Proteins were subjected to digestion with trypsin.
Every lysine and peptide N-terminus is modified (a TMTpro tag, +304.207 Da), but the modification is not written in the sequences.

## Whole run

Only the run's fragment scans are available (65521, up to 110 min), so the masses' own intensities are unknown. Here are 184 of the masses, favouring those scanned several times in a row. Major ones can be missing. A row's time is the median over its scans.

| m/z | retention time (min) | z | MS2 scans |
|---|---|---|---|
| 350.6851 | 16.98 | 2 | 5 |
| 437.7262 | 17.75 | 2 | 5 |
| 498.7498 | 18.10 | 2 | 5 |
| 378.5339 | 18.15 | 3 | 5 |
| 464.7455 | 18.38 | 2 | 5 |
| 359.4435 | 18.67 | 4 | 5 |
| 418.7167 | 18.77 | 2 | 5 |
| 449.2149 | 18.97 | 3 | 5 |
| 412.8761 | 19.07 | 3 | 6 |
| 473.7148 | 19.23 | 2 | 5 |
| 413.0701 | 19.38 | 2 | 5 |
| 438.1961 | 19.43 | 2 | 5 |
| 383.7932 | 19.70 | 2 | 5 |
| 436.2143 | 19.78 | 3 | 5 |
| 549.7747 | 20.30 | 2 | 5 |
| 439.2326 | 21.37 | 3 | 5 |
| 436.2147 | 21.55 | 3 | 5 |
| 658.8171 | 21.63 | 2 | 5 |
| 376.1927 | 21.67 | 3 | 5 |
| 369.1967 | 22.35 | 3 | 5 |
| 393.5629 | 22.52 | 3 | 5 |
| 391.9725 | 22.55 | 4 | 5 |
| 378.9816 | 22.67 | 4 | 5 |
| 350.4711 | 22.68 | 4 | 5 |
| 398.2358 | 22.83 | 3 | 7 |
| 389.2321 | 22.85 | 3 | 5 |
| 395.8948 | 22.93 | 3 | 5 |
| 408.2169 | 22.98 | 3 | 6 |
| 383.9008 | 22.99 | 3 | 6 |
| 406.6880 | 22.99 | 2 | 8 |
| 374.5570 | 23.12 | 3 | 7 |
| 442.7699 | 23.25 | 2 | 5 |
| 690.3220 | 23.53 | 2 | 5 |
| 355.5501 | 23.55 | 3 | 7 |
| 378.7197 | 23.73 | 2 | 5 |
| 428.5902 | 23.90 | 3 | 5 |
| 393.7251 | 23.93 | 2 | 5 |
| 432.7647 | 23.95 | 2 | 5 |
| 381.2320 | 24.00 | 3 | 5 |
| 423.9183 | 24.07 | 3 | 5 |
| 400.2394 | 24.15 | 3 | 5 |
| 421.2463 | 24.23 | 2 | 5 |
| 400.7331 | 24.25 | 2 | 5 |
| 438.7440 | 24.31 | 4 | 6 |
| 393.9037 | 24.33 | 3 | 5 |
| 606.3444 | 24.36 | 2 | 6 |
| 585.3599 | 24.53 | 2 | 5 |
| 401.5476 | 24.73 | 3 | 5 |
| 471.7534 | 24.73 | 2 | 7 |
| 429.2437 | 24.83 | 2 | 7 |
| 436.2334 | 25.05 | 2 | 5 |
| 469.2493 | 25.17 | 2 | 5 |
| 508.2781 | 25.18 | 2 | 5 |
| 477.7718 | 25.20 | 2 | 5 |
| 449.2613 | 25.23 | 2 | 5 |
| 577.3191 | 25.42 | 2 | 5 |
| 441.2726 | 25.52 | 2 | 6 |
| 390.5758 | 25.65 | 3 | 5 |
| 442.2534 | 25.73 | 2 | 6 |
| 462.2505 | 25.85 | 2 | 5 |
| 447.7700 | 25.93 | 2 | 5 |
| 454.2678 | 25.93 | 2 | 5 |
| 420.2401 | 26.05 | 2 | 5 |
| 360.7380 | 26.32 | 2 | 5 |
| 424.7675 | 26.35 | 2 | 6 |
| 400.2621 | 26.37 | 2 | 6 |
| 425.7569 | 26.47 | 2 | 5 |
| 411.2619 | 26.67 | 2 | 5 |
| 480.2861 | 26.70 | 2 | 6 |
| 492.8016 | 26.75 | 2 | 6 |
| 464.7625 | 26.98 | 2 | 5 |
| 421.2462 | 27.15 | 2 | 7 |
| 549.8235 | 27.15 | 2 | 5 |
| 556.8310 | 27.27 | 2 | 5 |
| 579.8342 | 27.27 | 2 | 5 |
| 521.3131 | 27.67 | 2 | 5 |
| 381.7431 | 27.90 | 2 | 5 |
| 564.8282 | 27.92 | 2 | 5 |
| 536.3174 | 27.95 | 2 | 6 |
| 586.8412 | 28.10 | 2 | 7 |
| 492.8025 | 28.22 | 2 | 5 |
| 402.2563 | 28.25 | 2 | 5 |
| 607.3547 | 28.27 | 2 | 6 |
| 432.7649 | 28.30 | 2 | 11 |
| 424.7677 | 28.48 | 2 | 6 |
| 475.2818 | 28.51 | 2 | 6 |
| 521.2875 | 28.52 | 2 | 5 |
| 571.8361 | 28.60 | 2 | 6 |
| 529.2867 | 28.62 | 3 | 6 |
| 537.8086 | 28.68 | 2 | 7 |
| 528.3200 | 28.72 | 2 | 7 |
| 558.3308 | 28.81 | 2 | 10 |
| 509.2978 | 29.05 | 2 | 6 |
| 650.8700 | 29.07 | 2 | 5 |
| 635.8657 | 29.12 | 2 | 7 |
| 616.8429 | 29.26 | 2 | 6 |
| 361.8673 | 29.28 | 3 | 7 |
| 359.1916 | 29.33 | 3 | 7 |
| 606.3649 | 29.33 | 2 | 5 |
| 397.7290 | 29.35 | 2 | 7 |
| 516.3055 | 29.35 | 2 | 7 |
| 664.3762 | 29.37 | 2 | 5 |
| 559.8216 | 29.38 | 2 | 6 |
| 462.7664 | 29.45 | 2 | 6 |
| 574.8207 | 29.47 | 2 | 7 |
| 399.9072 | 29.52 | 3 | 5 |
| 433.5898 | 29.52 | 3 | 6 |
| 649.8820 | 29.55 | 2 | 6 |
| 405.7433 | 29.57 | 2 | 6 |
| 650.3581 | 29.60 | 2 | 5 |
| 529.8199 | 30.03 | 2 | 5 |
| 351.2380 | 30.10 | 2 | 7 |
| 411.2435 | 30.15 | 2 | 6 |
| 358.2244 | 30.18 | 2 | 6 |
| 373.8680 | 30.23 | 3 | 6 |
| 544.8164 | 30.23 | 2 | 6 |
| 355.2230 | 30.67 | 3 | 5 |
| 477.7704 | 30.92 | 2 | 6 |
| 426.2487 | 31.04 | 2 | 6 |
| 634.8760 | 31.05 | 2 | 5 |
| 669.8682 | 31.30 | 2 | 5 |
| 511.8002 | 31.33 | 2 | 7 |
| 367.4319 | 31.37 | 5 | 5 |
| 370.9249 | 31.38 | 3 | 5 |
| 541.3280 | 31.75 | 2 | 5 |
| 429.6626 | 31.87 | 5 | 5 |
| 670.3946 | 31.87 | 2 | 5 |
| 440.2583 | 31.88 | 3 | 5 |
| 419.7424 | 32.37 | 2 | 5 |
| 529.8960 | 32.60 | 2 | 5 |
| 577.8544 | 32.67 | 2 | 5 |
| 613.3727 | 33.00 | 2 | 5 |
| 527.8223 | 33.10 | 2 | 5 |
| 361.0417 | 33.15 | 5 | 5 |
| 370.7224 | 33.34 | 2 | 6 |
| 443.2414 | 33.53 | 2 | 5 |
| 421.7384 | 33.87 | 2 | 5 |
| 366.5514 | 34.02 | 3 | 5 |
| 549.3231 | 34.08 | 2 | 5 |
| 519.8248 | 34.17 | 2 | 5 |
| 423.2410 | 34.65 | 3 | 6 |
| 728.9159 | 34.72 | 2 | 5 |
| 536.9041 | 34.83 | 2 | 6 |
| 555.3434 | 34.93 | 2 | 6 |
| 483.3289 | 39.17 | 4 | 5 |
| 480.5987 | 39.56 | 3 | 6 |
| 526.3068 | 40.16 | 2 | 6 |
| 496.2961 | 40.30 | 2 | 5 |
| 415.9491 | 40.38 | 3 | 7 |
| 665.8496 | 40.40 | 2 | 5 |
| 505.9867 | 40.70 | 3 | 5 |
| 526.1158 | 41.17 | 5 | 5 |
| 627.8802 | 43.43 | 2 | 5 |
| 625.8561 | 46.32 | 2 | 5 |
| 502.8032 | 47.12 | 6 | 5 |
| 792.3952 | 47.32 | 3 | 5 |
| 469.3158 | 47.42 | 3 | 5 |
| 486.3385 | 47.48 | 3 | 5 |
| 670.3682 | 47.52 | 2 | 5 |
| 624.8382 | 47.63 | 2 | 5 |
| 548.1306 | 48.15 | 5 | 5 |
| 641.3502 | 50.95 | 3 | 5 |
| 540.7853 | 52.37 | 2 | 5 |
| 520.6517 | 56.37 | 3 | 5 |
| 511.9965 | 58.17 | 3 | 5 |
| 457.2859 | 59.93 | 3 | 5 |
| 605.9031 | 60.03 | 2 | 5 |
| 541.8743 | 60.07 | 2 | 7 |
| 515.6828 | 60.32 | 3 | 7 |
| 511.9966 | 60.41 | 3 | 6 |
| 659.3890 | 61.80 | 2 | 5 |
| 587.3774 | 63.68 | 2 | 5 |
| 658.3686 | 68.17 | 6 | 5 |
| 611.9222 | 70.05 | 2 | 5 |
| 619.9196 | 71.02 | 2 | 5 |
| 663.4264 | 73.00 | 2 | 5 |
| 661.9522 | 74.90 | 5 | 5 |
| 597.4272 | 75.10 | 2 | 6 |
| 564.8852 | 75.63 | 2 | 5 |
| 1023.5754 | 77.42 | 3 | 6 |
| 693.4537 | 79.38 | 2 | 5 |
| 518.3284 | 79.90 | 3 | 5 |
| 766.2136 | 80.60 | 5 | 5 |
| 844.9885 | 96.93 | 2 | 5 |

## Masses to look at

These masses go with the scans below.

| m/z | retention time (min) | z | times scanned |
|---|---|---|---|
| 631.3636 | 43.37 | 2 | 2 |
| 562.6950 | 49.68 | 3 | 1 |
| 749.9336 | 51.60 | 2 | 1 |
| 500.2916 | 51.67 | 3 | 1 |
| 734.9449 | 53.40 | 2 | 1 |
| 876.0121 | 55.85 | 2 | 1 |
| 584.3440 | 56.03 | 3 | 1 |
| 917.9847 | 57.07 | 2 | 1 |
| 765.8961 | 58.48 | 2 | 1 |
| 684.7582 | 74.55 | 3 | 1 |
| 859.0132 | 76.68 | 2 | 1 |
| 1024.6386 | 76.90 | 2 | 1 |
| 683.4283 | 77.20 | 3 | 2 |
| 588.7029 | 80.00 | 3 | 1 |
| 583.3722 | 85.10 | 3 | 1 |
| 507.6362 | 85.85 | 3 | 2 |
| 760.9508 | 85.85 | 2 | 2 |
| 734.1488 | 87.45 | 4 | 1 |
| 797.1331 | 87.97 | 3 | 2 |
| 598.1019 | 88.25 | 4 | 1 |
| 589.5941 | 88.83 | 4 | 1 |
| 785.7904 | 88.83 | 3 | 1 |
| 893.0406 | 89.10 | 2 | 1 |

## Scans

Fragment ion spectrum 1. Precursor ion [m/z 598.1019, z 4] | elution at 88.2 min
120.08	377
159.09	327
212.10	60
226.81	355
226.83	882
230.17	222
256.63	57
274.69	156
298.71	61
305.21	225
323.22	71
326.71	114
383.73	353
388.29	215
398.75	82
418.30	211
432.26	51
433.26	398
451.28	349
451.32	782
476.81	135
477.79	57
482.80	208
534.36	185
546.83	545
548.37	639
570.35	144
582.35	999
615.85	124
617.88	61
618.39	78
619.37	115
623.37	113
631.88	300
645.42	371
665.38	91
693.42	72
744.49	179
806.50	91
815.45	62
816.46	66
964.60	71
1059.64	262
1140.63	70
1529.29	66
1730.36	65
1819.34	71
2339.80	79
Best hit: LPHNVVQAVISSFNQK (prob. 99%)
Fragment matches:
120.08  Imm-F
305.21  tag ion
326.71  b(3)++
383.73  b(4)++
418.30  b(1)
433.26  b(5)++
451.32  y(1)
482.80  b(6)++
546.83  b(7)++
582.35  b(8)++
623.37  b(9)-NH3++
631.88  b(9)++
693.42  y(3)
964.60  b(6)

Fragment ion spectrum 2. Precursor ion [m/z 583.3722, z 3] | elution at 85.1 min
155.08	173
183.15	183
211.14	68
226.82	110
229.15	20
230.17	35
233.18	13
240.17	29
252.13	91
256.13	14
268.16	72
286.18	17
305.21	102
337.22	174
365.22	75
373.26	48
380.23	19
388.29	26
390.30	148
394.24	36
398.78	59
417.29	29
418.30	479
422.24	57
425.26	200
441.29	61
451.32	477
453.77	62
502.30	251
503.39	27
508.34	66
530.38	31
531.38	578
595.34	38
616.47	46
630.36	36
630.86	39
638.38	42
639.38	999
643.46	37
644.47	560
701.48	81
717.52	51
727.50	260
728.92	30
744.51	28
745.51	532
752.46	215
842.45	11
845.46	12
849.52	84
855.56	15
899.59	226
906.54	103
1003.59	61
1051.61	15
Best hit: IILTPGPLGMK (prob. 99%)
Fragment matches:
155.08  internal PG
183.15  internal PL-CO
211.14  internal PL
252.13  internal PGP
256.13  internal TPG
268.16  internal GPL
305.21  tag ion
365.22  internal PGPL
390.30  a(1)
418.30  b(1)
422.24  internal PGPLG
425.26  y(5)++
451.32  y(1)
453.77  y(6)++
502.30  y(7)++
503.39  a(2)
531.38  b(2)
616.47  a(3)
639.38  y(3)
644.47  b(3)
717.52  a(4)
727.50  b(4)-H2O
745.51  b(4)
752.46  y(4)
849.52  y(5)
899.59  b(6)
906.54  y(6)
1003.59  y(7)

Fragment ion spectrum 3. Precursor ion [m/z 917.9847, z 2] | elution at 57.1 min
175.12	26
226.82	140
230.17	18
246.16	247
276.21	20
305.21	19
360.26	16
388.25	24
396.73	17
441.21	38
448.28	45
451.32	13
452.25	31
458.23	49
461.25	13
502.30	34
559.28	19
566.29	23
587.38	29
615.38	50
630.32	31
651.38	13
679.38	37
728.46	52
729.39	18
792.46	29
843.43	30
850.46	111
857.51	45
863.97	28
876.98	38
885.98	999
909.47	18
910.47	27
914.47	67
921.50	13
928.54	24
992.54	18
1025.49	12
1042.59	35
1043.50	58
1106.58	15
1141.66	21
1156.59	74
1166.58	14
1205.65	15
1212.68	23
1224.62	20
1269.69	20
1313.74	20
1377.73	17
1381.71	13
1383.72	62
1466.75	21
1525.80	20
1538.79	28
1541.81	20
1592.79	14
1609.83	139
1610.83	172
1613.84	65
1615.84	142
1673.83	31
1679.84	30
Best hit: M[+15.9949]NIIEANVATPDAR (prob. 99%)
Fragment matches:
175.12  y(1)
246.16  y(2)
305.21  tag ion
441.21  y(4)-NH3
452.25  b(1)
458.23  y(4)
502.30  b(2)-CH4SO
559.28  y(5)
566.29  b(2)
615.38  b(3)-CH4SO
630.32  y(6)
651.38  a(3)
679.38  b(3)
728.46  b(4)-CH4SO
729.39  y(7)
792.46  b(4)
843.43  y(8)
857.51  b(5)-CH4SO
885.98  p-CH4SO++
909.47  p-NH3++
914.47  y(9)
921.50  b(5)
928.54  b(6)-CH4SO
992.54  b(6)
1043.50  y(10)
1106.58  b(7)
1141.66  b(8)-CH4SO
1156.59  y(11)
1205.65  b(8)
1212.68  b(9)-CH4SO
1313.74  b(10)-CH4SO
1377.73  b(10)
1383.72  y(13)

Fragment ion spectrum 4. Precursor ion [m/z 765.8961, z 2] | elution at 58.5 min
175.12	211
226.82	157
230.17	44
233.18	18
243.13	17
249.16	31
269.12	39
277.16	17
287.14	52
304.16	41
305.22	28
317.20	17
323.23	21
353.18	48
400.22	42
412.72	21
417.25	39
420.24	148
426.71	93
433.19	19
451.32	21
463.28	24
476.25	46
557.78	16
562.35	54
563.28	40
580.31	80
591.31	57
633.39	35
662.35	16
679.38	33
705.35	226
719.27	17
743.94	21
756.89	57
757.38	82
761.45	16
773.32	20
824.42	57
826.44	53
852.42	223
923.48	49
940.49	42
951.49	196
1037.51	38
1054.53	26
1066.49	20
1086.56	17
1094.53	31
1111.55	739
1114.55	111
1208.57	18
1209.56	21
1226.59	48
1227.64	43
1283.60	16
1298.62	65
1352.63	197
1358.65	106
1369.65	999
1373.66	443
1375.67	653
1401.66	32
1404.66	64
Best hit: DGNNFVYIER (prob. 99%)
Fragment matches:
175.12  y(1)
243.13  internal IE
249.16  internal YI-CO
277.16  internal YI
287.14  y(2)-NH3
304.16  y(2)
305.22  tag ion
400.22  y(3)-NH3
417.25  y(3)
420.24  b(1)
433.19  internal GNNF
563.28  y(4)-NH3
580.31  y(4)
591.31  b(3)
662.35  y(5)-NH3
679.38  y(5)
705.35  b(4)
756.89  p-H2O++
757.38  p-NH3++
824.42  a(5)
826.44  y(6)
852.42  b(5)
940.49  y(7)
951.49  b(6)
1037.51  y(8)-NH3
1054.53  y(8)
1086.56  a(7)
1094.53  y(9)-NH3
1111.55  y(9)
1114.55  b(7)
1227.64  b(8)

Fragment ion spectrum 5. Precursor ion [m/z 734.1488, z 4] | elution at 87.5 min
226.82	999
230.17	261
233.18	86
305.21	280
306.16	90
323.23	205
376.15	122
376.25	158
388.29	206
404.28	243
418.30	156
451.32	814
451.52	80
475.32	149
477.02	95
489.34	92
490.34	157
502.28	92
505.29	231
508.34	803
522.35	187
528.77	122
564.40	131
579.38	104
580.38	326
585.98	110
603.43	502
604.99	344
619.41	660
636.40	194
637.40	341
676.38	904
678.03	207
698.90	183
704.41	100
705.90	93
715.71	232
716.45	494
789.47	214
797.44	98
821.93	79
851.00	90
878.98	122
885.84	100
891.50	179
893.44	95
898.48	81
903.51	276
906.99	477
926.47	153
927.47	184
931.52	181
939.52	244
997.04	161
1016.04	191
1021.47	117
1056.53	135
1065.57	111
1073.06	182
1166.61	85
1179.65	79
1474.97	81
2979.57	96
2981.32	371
Best hit: VAQNSHDYRPLGLGFANLGSLLMR (prob. 99%)
Fragment matches:
305.21  tag ion
306.16  y(2)
404.28  b(1)
475.32  b(2)
528.77  b(7)++
585.98  b(13)+++
604.99  b(14)+++
676.38  y(6)
715.71  b(17)+++
789.47  y(7)
821.93  b(12)++
898.48  b(14)-NH3++
903.51  y(8)
906.99  b(14)++
939.52  y(17)++
997.04  y(18)++
1016.04  b(16)++
1056.53  b(7)
1065.57  y(19)++
1073.06  b(17)++

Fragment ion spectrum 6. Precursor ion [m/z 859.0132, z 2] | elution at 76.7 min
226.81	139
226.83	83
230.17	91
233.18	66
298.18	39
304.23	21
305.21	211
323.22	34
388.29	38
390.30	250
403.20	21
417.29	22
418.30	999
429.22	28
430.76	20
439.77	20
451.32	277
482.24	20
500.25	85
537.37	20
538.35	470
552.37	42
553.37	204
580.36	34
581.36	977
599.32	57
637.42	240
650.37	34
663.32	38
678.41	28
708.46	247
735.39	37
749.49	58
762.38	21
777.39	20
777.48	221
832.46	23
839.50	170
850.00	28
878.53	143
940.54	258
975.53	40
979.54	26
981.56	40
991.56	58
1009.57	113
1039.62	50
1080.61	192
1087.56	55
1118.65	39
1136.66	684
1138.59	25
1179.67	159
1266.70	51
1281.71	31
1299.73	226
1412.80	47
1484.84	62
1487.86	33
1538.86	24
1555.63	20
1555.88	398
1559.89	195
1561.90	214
Best hit: LYPVTMAVSK (prob. 99%)
Fragment matches:
298.18  internal PVT
305.21  tag ion
390.30  a(1)
403.20  internal VTMA
418.30  b(1)
429.22  internal PVTM
451.32  y(1)
500.25  internal PVTMA
538.35  y(2)
553.37  a(2)
581.36  b(2)
599.32  internal PVTMAV
637.42  y(3)
650.37  y(9)++
678.41  b(3)
708.46  y(4)
749.49  a(4)
777.48  b(4)
839.50  y(5)
850.00  p-H2O++
878.53  b(5)
940.54  y(6)
991.56  b(6)-H2O
1009.57  b(6)
1039.62  y(7)
1080.61  b(7)
1118.65  y(8)-H2O
1136.66  y(8)
1179.67  b(8)
1266.70  b(9)
1281.71  y(9)-H2O
1299.73  y(9)

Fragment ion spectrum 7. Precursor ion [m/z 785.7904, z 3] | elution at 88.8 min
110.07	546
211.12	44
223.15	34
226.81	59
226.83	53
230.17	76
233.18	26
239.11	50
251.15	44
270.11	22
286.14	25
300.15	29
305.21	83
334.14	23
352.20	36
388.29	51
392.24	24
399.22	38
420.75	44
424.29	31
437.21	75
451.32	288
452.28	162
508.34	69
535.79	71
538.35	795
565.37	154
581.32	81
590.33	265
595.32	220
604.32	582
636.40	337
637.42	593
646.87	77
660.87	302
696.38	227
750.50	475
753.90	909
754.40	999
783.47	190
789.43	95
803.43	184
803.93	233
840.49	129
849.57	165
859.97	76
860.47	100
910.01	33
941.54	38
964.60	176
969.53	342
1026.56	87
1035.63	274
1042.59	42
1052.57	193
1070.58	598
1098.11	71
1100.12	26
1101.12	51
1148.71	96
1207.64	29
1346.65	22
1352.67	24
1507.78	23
Best hit: FLAFGETHLADVLVSK (prob. 99%)
Fragment matches:
110.07  Imm-H
211.12  internal TH-CO
223.15  internal HL-CO
239.11  internal TH
251.15  internal HL
286.14  internal ADV
300.15  internal LAD
305.21  tag ion
334.14  internal FGE
352.20  internal THL
399.22  internal LADV
424.29  a(1)
437.21  internal HLAD
451.32  y(1)
452.28  b(1)
538.35  y(2)
565.37  b(2)
595.32  b(8)-H2O++
604.32  b(8)++
636.40  b(3)
637.42  y(3)
660.87  b(9)++
696.38  b(10)++
750.50  y(4)
753.90  b(11)++
754.40  b(11)++ 13C
783.47  b(4)
803.43  b(12)++
803.93  b(12)++ 13C
840.49  b(5)
849.57  y(5)
859.97  b(13)++
860.47  y(13)++
941.54  a(6)
964.60  y(6)
969.53  b(6)
1035.63  y(7)
1042.59  a(7)
1052.57  b(7)-H2O
1070.58  b(7)
1148.71  y(8)
1207.64  b(8)

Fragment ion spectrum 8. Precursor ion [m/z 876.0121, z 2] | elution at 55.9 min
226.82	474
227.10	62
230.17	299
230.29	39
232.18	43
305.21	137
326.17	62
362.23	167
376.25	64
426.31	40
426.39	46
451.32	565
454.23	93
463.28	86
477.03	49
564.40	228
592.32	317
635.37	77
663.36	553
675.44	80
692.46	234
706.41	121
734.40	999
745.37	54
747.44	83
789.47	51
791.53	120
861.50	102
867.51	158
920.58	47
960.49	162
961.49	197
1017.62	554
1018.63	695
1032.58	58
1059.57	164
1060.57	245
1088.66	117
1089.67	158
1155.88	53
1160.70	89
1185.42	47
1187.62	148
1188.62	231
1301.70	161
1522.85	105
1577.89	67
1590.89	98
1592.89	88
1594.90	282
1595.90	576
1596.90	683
Best hit: GTEAAPEVQIK (prob. 99%)
Fragment matches:
227.10  internal PE
305.21  tag ion
326.17  internal PEV
362.23  b(1)
451.32  y(1)
454.23  internal PEVQ
463.28  b(2)
564.40  y(2)
592.32  b(3)
635.37  a(4)
663.36  b(4)
675.44  y(3)-NH3
692.46  y(3)
706.41  a(5)
734.40  b(5)
791.53  y(4)
867.51  p-NH3++
920.58  y(5)
960.49  b(7)
1017.62  y(6)
1018.63  y(6) 13C
1059.57  b(8)
1088.66  y(7)
1089.67  y(7) 13C
1187.62  b(9)

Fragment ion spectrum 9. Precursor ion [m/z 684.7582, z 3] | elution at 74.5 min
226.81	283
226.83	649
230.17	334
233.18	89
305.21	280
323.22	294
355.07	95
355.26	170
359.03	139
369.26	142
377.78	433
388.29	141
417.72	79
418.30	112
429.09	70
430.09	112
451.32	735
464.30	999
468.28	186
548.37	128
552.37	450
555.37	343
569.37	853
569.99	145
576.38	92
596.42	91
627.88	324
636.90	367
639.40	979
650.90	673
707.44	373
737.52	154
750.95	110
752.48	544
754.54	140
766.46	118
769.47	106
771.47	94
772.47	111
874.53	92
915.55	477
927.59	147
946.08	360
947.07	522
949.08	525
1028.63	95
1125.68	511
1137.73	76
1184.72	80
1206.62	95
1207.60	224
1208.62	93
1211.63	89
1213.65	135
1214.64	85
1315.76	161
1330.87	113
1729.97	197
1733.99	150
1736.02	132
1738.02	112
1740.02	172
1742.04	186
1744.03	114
Best hit: KW[+3.9949]PLYLSTK (prob. 90%)
Fragment matches:
305.21  tag ion
369.26  b(1)++
451.32  y(1)
464.30  b(2)++
552.37  y(2)
569.37  b(4)++
639.40  y(3)
650.90  b(5)++
707.44  b(6)++
737.52  b(1)
750.95  b(7)++
752.48  y(4)
915.55  y(5)
927.59  b(2)
1028.63  y(6)
1125.68  y(7)
1137.73  b(4)
1315.76  y(8)

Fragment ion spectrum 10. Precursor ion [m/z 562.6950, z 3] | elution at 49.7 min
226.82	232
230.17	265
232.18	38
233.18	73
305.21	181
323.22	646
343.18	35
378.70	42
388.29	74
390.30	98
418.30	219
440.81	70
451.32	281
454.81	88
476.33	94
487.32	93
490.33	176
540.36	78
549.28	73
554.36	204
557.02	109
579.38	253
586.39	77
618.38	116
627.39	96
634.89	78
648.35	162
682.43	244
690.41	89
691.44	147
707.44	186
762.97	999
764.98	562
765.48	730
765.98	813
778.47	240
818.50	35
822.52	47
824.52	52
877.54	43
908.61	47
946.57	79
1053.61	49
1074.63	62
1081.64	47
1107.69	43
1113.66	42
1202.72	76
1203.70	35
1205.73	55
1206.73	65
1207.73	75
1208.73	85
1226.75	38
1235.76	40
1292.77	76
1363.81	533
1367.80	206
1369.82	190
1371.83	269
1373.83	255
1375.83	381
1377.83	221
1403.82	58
Best hit: IEKGAQK (prob. 45%)
Fragment matches:
305.21  tag ion
390.30  a(1)
418.30  b(1)
451.32  y(1)
490.33  b(3)++
554.36  b(5)++
557.02  p-NH3+++
579.38  y(2)
618.38  b(6)++
634.89  y(6)++
690.41  y(4)-NH3
707.44  y(4)
1235.76  b(6)

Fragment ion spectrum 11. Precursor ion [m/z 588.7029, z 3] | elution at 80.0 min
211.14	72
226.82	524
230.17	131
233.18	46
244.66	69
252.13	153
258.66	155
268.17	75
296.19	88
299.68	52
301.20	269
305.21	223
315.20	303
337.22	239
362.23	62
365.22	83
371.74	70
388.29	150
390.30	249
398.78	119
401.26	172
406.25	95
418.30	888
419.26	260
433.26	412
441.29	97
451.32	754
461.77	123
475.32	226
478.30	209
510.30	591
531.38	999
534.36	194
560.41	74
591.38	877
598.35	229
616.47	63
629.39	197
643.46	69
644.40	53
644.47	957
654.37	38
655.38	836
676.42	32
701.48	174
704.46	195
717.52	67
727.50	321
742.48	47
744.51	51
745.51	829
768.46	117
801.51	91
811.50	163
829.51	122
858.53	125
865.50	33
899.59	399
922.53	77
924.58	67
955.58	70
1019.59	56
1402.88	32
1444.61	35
Against scan 2, the neutral mass is about 15.99 Da heavier. Recurring here: scan 2's b(1), b(2), b(3), b(4), b(6) and y(1). Moved by the same mass, divided by the ion's charge: scan 2's y(3) to 655.38, y(4) to 768.46, y(5) to 865.50, y(5)++ to 433.26, y(6) to 922.53.
Best hit: IILTPGPLGM[+15.9949]K (prob. 99%)
Fragment matches:
211.14  internal PL
252.13  internal PGP
268.17  internal GPL
299.68  y(2)++
305.21  tag ion
365.22  internal PGPL
390.30  a(1)
401.26  y(5)-CH4SO++
418.30  b(1)
433.26  y(5)++
451.32  y(1)
461.77  y(6)++
478.30  y(7)-CH4SO++
510.30  y(7)++
531.38  b(2)
534.36  y(2)-CH4SO
591.38  y(3)-CH4SO
598.35  y(2)
616.47  a(3)
644.47  b(3)
655.38  y(3)
704.46  y(4)-CH4SO
717.52  a(4)
727.50  b(4)-H2O
745.51  b(4)
768.46  y(4)
801.51  y(5)-CH4SO
858.53  y(6)-CH4SO
865.50  y(5)
899.59  b(6)
922.53  y(6)
955.58  y(7)-CH4SO
1019.59  y(7)

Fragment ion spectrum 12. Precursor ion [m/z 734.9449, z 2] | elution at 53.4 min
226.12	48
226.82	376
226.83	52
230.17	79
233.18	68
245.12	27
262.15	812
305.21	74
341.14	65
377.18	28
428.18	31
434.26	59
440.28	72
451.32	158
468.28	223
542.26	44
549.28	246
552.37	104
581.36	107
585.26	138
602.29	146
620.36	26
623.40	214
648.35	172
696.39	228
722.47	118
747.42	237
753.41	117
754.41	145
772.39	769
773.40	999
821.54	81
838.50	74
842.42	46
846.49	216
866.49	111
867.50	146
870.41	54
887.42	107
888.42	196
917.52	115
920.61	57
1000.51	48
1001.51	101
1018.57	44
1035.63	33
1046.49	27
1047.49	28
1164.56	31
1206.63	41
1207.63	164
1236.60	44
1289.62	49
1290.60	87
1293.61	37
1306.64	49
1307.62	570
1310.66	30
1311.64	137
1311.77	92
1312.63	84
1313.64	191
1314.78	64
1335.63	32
Best hit: EDVVVATK (prob. 99%)
Fragment matches:
305.21  tag ion
434.26  b(1)
451.32  y(1)
549.28  b(2)
552.37  y(2)
620.36  a(3)
623.40  y(3)
648.35  b(3)
722.47  y(4)
747.42  b(4)
821.54  y(5)
846.49  b(5)
917.52  b(6)
920.61  y(6)
1018.57  b(7)
1035.63  y(7)

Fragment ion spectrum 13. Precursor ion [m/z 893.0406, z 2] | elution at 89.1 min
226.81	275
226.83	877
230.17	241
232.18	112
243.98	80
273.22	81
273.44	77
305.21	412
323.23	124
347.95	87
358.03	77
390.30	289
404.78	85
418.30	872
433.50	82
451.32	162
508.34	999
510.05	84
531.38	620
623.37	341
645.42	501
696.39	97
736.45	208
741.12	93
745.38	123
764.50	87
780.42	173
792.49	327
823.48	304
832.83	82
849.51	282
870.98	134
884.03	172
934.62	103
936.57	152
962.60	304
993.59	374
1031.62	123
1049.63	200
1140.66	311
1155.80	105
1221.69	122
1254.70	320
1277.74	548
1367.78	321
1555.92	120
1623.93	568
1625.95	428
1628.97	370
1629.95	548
Best hit: LLNFGLSLDGK (prob. 99%)
Fragment matches:
305.21  tag ion
390.30  a(1)
418.30  b(1)
451.32  y(1)
508.34  y(2)
531.38  b(2)
623.37  y(3)
645.42  b(3)
736.45  y(4)
764.50  a(4)
792.49  b(4)
823.48  y(5)
849.51  b(5)
884.03  p-H2O++
936.57  y(6)
962.60  b(6)
993.59  y(7)
1031.62  b(7)-H2O
1049.63  b(7)
1140.66  y(8)
1254.70  y(9)
1277.74  b(9)
1367.78  y(10)

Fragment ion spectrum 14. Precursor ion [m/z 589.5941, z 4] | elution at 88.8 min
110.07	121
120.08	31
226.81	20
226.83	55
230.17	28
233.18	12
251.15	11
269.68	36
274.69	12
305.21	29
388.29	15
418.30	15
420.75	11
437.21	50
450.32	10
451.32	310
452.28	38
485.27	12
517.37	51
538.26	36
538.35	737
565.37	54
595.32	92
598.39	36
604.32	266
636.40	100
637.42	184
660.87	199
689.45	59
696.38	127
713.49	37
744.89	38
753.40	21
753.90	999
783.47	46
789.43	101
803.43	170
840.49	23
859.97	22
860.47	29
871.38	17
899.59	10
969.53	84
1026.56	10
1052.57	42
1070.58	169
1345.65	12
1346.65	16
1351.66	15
Same neutral mass as scan 7, in a different charge state and at about the same time. Recurring here: that scan's b(9)++, b(10)++, b(11)++, b(12)++, b(13)++, y(1), y(2) and y(3).
Best hit: FLAFGETHLADVLVSK (prob. 99%)
Fragment matches:
110.07  Imm-H
120.08  Imm-F
251.15  internal HL
269.68  y(2)++
305.21  tag ion
437.21  internal HLAD
451.32  y(1)
452.28  b(1)
538.35  y(2)
565.37  b(2)
595.32  b(8)-H2O++
604.32  b(8)++
636.40  b(3)
637.42  y(3)
660.87  b(9)++
696.38  b(10)++
744.89  b(11)-H2O++
753.90  b(11)++
783.47  b(4)
803.43  b(12)++
840.49  b(5)
859.97  b(13)++
860.47  b(13)++ 13C
969.53  b(6)
1052.57  b(7)-H2O
1070.58  b(7)

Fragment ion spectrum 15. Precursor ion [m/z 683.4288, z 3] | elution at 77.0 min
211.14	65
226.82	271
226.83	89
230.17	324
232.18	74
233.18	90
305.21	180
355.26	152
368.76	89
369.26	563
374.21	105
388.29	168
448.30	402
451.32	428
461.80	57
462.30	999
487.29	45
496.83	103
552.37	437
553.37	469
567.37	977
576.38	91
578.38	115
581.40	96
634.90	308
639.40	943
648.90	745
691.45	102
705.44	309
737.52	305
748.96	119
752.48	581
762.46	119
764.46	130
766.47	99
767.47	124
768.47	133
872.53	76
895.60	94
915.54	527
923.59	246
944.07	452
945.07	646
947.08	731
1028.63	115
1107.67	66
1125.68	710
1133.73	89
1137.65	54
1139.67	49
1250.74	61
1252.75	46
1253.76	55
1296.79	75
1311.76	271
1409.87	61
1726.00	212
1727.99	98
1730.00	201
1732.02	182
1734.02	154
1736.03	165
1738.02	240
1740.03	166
Relative to scan 9, this peptide measures about 3.99 Da lighter. The peaks in common include that scan's b(1)++, y(1), y(2), y(3), y(4), y(5), y(6) and y(7). Moved by the same mass, divided by the ion's charge: scan 9's b(2) to 923.59, b(2)++ to 462.30, b(4) to 1133.73, b(4)++ to 567.37, b(5)++ to 648.90.
Best hit: KWPLYLSTK (prob. 99%)
Fragment matches:
211.14  internal PL
305.21  tag ion
369.26  b(1)++
374.21  internal PLY
451.32  y(1)
462.30  b(2)++
487.29  internal PLYL
552.37  y(2)
567.37  b(4)++
639.40  y(3)
648.90  b(5)++
705.44  b(6)++
737.52  b(1)
748.96  b(7)++
752.48  y(4)
895.60  a(2)
915.54  y(5)
923.59  b(2)
1028.63  y(6)
1107.67  y(7)-H2O
1125.68  y(7)
1133.73  b(4)
1296.79  b(5)
1311.76  y(8)
1409.87  b(6)

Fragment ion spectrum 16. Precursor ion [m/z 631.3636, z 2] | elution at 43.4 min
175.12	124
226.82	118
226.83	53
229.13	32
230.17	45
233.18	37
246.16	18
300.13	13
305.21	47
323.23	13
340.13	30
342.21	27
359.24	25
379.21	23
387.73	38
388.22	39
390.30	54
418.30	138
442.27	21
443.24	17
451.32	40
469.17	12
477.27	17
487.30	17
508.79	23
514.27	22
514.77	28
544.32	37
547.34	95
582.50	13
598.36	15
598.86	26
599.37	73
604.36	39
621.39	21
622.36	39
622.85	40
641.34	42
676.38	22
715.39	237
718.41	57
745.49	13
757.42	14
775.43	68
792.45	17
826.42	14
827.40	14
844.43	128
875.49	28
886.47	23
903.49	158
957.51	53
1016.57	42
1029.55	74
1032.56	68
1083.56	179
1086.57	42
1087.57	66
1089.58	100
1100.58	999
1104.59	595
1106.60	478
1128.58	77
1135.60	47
Best hit: LEGNGQLAR (prob. 99%)
Fragment matches:
175.12  y(1)
229.13  y(2)-NH3
246.16  y(2)
300.13  internal NGQ
305.21  tag ion
342.21  y(3)-NH3
359.24  y(3)
390.30  a(1)
418.30  b(1)
487.30  y(4)
544.32  y(5)
547.34  b(2)
604.36  b(3)
622.36  p-H2O++
622.85  p-NH3++
641.34  y(6)-NH3
715.39  y(7)
718.41  b(4)
775.43  b(5)
826.42  y(8)-H2O
827.40  y(8)-NH3
844.43  y(8)
875.49  a(6)
886.47  b(6)-NH3
903.49  b(6)
1016.57  b(7)

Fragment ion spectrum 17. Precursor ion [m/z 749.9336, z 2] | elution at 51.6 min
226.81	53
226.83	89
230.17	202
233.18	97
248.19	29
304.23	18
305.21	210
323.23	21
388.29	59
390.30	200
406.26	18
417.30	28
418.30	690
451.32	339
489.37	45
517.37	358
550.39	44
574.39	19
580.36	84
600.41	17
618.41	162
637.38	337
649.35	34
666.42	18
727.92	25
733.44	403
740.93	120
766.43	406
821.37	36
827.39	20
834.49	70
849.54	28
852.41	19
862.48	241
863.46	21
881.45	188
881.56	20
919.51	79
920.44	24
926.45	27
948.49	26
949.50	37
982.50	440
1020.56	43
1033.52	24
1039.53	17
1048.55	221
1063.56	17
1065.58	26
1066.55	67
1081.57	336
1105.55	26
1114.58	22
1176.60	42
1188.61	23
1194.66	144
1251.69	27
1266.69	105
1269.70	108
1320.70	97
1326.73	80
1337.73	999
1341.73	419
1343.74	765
Best hit: LVTDEGEK (prob. 99%)
Fragment matches:
305.21  tag ion
390.30  a(1)
418.30  b(1)
451.32  y(1)
489.37  a(2)
517.37  b(2)
580.36  y(2)
600.41  b(3)-H2O
618.41  b(3)
637.38  y(3)
733.44  b(4)
740.93  p-H2O++
766.43  y(4)
834.49  a(5)
862.48  b(5)
881.45  y(5)
919.51  b(6)
982.50  y(6)
1020.56  a(7)
1048.55  b(7)
1063.56  y(7)-H2O
1081.57  y(7)

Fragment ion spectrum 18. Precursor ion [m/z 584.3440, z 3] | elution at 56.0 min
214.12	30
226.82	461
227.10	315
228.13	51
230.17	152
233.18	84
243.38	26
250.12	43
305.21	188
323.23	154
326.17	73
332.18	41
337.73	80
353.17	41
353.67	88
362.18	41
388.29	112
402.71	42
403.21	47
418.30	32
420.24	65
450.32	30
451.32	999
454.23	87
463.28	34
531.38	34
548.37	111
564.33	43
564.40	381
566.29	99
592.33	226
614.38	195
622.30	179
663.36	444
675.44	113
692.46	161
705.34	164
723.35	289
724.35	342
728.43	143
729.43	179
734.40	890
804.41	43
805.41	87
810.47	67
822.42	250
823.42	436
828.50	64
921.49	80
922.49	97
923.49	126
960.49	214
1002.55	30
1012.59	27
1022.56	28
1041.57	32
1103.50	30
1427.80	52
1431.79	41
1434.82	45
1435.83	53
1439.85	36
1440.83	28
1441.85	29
Same neutral mass as scan 8, at another charge and at about the same time. The peaks in common include that scan's b(2), b(3), b(4), b(5), b(7), y(1), y(2) and y(3).
Best hit: GTEAAPEVQIK (prob. 99%)
Fragment matches:
305.21  tag ion
326.17  internal PEV
451.32  y(1)
454.23  internal PEVQ
463.28  b(2)
564.33  a(3)
564.40  y(2)
592.33  b(3)
663.36  b(4)
675.44  y(3)-NH3
692.46  y(3)
734.40  b(5)
960.49  b(7)

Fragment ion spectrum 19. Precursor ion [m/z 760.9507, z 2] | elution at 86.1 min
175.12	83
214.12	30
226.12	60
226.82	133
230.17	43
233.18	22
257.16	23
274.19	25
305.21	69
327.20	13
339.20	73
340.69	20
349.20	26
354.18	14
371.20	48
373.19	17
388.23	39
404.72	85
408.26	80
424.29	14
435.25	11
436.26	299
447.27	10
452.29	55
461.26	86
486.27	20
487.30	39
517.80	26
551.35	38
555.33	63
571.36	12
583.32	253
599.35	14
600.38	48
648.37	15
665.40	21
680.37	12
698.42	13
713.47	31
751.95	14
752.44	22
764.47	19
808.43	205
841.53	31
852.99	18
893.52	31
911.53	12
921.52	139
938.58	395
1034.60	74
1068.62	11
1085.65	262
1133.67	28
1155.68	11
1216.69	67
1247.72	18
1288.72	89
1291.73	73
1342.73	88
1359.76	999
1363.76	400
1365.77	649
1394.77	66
Best hit: MFPQILVNVR (prob. 99%)
Fragment matches:
175.12  y(1)
257.16  y(2)-NH3
274.19  y(2)
305.21  tag ion
327.20  internal LVN
339.20  internal PQI
371.20  y(3)-NH3
373.19  internal FPQ
388.23  y(3)
408.26  a(1)
436.26  b(1)
452.29  internal PQIL
486.27  internal FPQI
487.30  y(4)
551.35  internal PQILV
555.33  a(2)
583.32  b(2)
600.38  y(5)
665.40  internal PQILVN
680.37  b(3)
713.47  y(6)
751.95  p-H2O++
752.44  p-NH3++
808.43  b(4)
841.53  y(7)
893.52  a(5)
921.52  b(5)
938.58  y(8)
1034.60  b(6)
1068.62  y(9)-NH3
1085.65  y(9)
1133.67  b(7)
1247.72  b(8)

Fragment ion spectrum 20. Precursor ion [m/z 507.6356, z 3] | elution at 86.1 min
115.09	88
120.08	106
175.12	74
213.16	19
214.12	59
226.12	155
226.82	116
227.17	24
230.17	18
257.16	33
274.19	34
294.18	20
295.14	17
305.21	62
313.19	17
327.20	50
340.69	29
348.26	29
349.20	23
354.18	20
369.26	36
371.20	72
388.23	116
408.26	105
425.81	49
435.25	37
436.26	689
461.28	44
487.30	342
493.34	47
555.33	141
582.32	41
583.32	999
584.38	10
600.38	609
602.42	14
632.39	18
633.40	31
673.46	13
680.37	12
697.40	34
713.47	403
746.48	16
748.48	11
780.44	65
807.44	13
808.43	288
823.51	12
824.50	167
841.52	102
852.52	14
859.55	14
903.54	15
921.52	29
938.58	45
The same neutral mass as scan 19, at another charge and at about the same time. Recurring here: that scan's y(1), y(2), y(3), y(4), y(5), y(6), y(7) and y(8).
Best hit: MFPQILVNVR (prob. 99%)
Fragment matches:
120.08  Imm-F
175.12  y(1)
213.16  internal LV
214.12  internal VN
226.12  internal PQ
227.17  internal IL
257.16  y(2)-NH3
274.19  y(2)
305.21  tag ion
313.19  internal VNV
327.20  internal LVN
371.20  y(3)-NH3
388.23  y(3)
408.26  a(1)
436.26  b(1)
461.28  y(8)-NH3++
487.30  y(4)
555.33  a(2)
583.32  b(2)
600.38  y(5)
680.37  b(3)
713.47  y(6)
780.44  a(4)
808.43  b(4)
824.50  y(7)-NH3
841.52  y(7)
921.52  b(5)
938.58  y(8)

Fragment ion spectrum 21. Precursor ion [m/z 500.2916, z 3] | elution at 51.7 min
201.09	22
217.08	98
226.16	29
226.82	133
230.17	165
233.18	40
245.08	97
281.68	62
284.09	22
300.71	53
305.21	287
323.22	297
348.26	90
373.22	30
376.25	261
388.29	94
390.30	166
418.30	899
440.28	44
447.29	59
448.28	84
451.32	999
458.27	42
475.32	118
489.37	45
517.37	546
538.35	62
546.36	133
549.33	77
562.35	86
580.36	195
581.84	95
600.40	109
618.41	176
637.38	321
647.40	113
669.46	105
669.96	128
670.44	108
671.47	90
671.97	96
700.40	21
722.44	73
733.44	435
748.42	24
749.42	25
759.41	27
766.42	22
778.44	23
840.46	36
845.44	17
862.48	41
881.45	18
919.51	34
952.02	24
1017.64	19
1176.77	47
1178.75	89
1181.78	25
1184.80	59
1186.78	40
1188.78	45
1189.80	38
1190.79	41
Same neutral mass as scan 17, in a different charge state and at about the same time. Shared peaks include that scan's b(4), b(5), b(6), y(1), y(2), y(3), y(4) and y(5).
Best hit: LVTDEGEK (prob. 99%)
Fragment matches:
217.08  internal TD
226.16  y(1)++
245.08  internal DE
281.68  y(2)-H2O++
305.21  tag ion
390.30  a(1)
418.30  b(1)
451.32  y(1)
489.37  a(2)
517.37  b(2)
562.35  y(2)-H2O
580.36  y(2)
600.40  b(3)-H2O
618.41  b(3)
637.38  y(3)
733.44  b(4)
748.42  y(4)-H2O
766.42  y(4)
862.48  b(5)
881.45  y(5)
919.51  b(6)

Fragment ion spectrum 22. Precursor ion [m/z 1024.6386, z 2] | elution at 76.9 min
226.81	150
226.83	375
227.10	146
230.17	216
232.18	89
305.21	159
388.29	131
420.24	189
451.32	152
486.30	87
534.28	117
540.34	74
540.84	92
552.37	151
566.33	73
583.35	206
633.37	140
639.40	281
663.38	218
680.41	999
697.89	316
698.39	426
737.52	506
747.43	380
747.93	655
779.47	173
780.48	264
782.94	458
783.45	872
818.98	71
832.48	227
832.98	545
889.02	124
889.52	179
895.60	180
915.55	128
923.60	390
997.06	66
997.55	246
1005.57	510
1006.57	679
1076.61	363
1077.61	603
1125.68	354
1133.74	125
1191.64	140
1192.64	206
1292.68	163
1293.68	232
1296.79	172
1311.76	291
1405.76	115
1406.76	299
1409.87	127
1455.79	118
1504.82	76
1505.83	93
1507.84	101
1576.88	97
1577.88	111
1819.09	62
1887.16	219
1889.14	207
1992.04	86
Same neutral mass as scan 15, at another charge and at about the same time. The peaks in common include scan 15's b(5), b(6), y(1), y(2), y(3), y(5), y(7) and y(8).
Best hit: KWPLYLSTK (prob. 99%)
Fragment matches:
305.21  tag ion
451.32  y(1)
552.37  y(2)
639.40  y(3)
737.52  b(1)
895.60  a(2)
915.55  y(5)
923.60  b(2)
1125.68  y(7)
1133.74  b(4)
1296.79  b(5)
1311.76  y(8)
1409.87  b(6)

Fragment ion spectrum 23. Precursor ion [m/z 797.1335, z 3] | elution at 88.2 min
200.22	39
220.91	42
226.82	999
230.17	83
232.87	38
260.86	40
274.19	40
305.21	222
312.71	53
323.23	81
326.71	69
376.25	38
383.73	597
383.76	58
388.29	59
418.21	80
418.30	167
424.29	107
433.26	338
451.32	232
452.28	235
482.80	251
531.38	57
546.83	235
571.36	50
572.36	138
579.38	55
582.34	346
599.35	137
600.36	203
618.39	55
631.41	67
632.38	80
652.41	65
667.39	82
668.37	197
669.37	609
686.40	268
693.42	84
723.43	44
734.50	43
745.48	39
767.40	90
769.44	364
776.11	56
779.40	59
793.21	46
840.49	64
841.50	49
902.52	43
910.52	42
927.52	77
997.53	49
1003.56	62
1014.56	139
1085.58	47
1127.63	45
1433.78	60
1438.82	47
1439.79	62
Same neutral mass as scan 1, at another charge and at about the same time. The peaks in common include that scan's b(3)++, b(4)++, b(5)++, b(6)++, b(7)++, b(8)++, y(1) and y(3).
Best hit: LPHNVVQAVISSFNQK (prob. 99%)
Fragment matches:
305.21  tag ion
326.71  b(3)++
383.73  b(4)++
418.30  b(1)
433.26  b(5)++
451.32  y(1)
482.80  b(6)++
546.83  b(7)++
579.38  y(2)
582.34  b(8)++
652.41  b(3)
693.42  y(3)
723.43  b(11)-NH3++
840.49  y(4)
927.52  y(5)
997.53  y(6)-NH3
1014.56  y(6)
1127.63  y(7)

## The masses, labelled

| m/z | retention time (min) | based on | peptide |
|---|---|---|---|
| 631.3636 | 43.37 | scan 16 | LEGNGQLAR |
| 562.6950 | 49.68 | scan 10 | IEKGAQK (only a guess) |
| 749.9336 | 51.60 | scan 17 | LVTDEGEK |
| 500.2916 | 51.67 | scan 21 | LVTDEGEK |
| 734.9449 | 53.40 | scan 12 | EDVVVATK |
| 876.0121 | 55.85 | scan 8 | GTEAAPEVQIK |
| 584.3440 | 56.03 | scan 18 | GTEAAPEVQIK |
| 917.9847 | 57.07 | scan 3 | M[+15.9949]NIIEANVATPDAR |
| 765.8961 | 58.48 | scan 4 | DGNNFVYIER |
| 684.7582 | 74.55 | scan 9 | KW[+3.9949]PLYLSTK |
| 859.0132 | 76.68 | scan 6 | LYPVTMAVSK |
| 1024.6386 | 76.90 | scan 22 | KWPLYLSTK |
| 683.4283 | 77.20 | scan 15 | KWPLYLSTK |
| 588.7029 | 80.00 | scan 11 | IILTPGPLGM[+15.9949]K |
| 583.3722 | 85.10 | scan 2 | IILTPGPLGMK |
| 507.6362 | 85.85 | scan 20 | MFPQILVNVR |
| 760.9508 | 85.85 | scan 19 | MFPQILVNVR |
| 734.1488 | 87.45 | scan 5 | VAQNSHDYRPLGLGFANLGSLLMR |
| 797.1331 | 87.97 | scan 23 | LPHNVVQAVISSFNQK |
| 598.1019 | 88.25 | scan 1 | LPHNVVQAVISSFNQK |
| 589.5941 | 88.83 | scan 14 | FLAFGETHLADVLVSK |
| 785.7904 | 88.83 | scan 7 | FLAFGETHLADVLVSK |
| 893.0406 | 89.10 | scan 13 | LLNFGLSLDGK |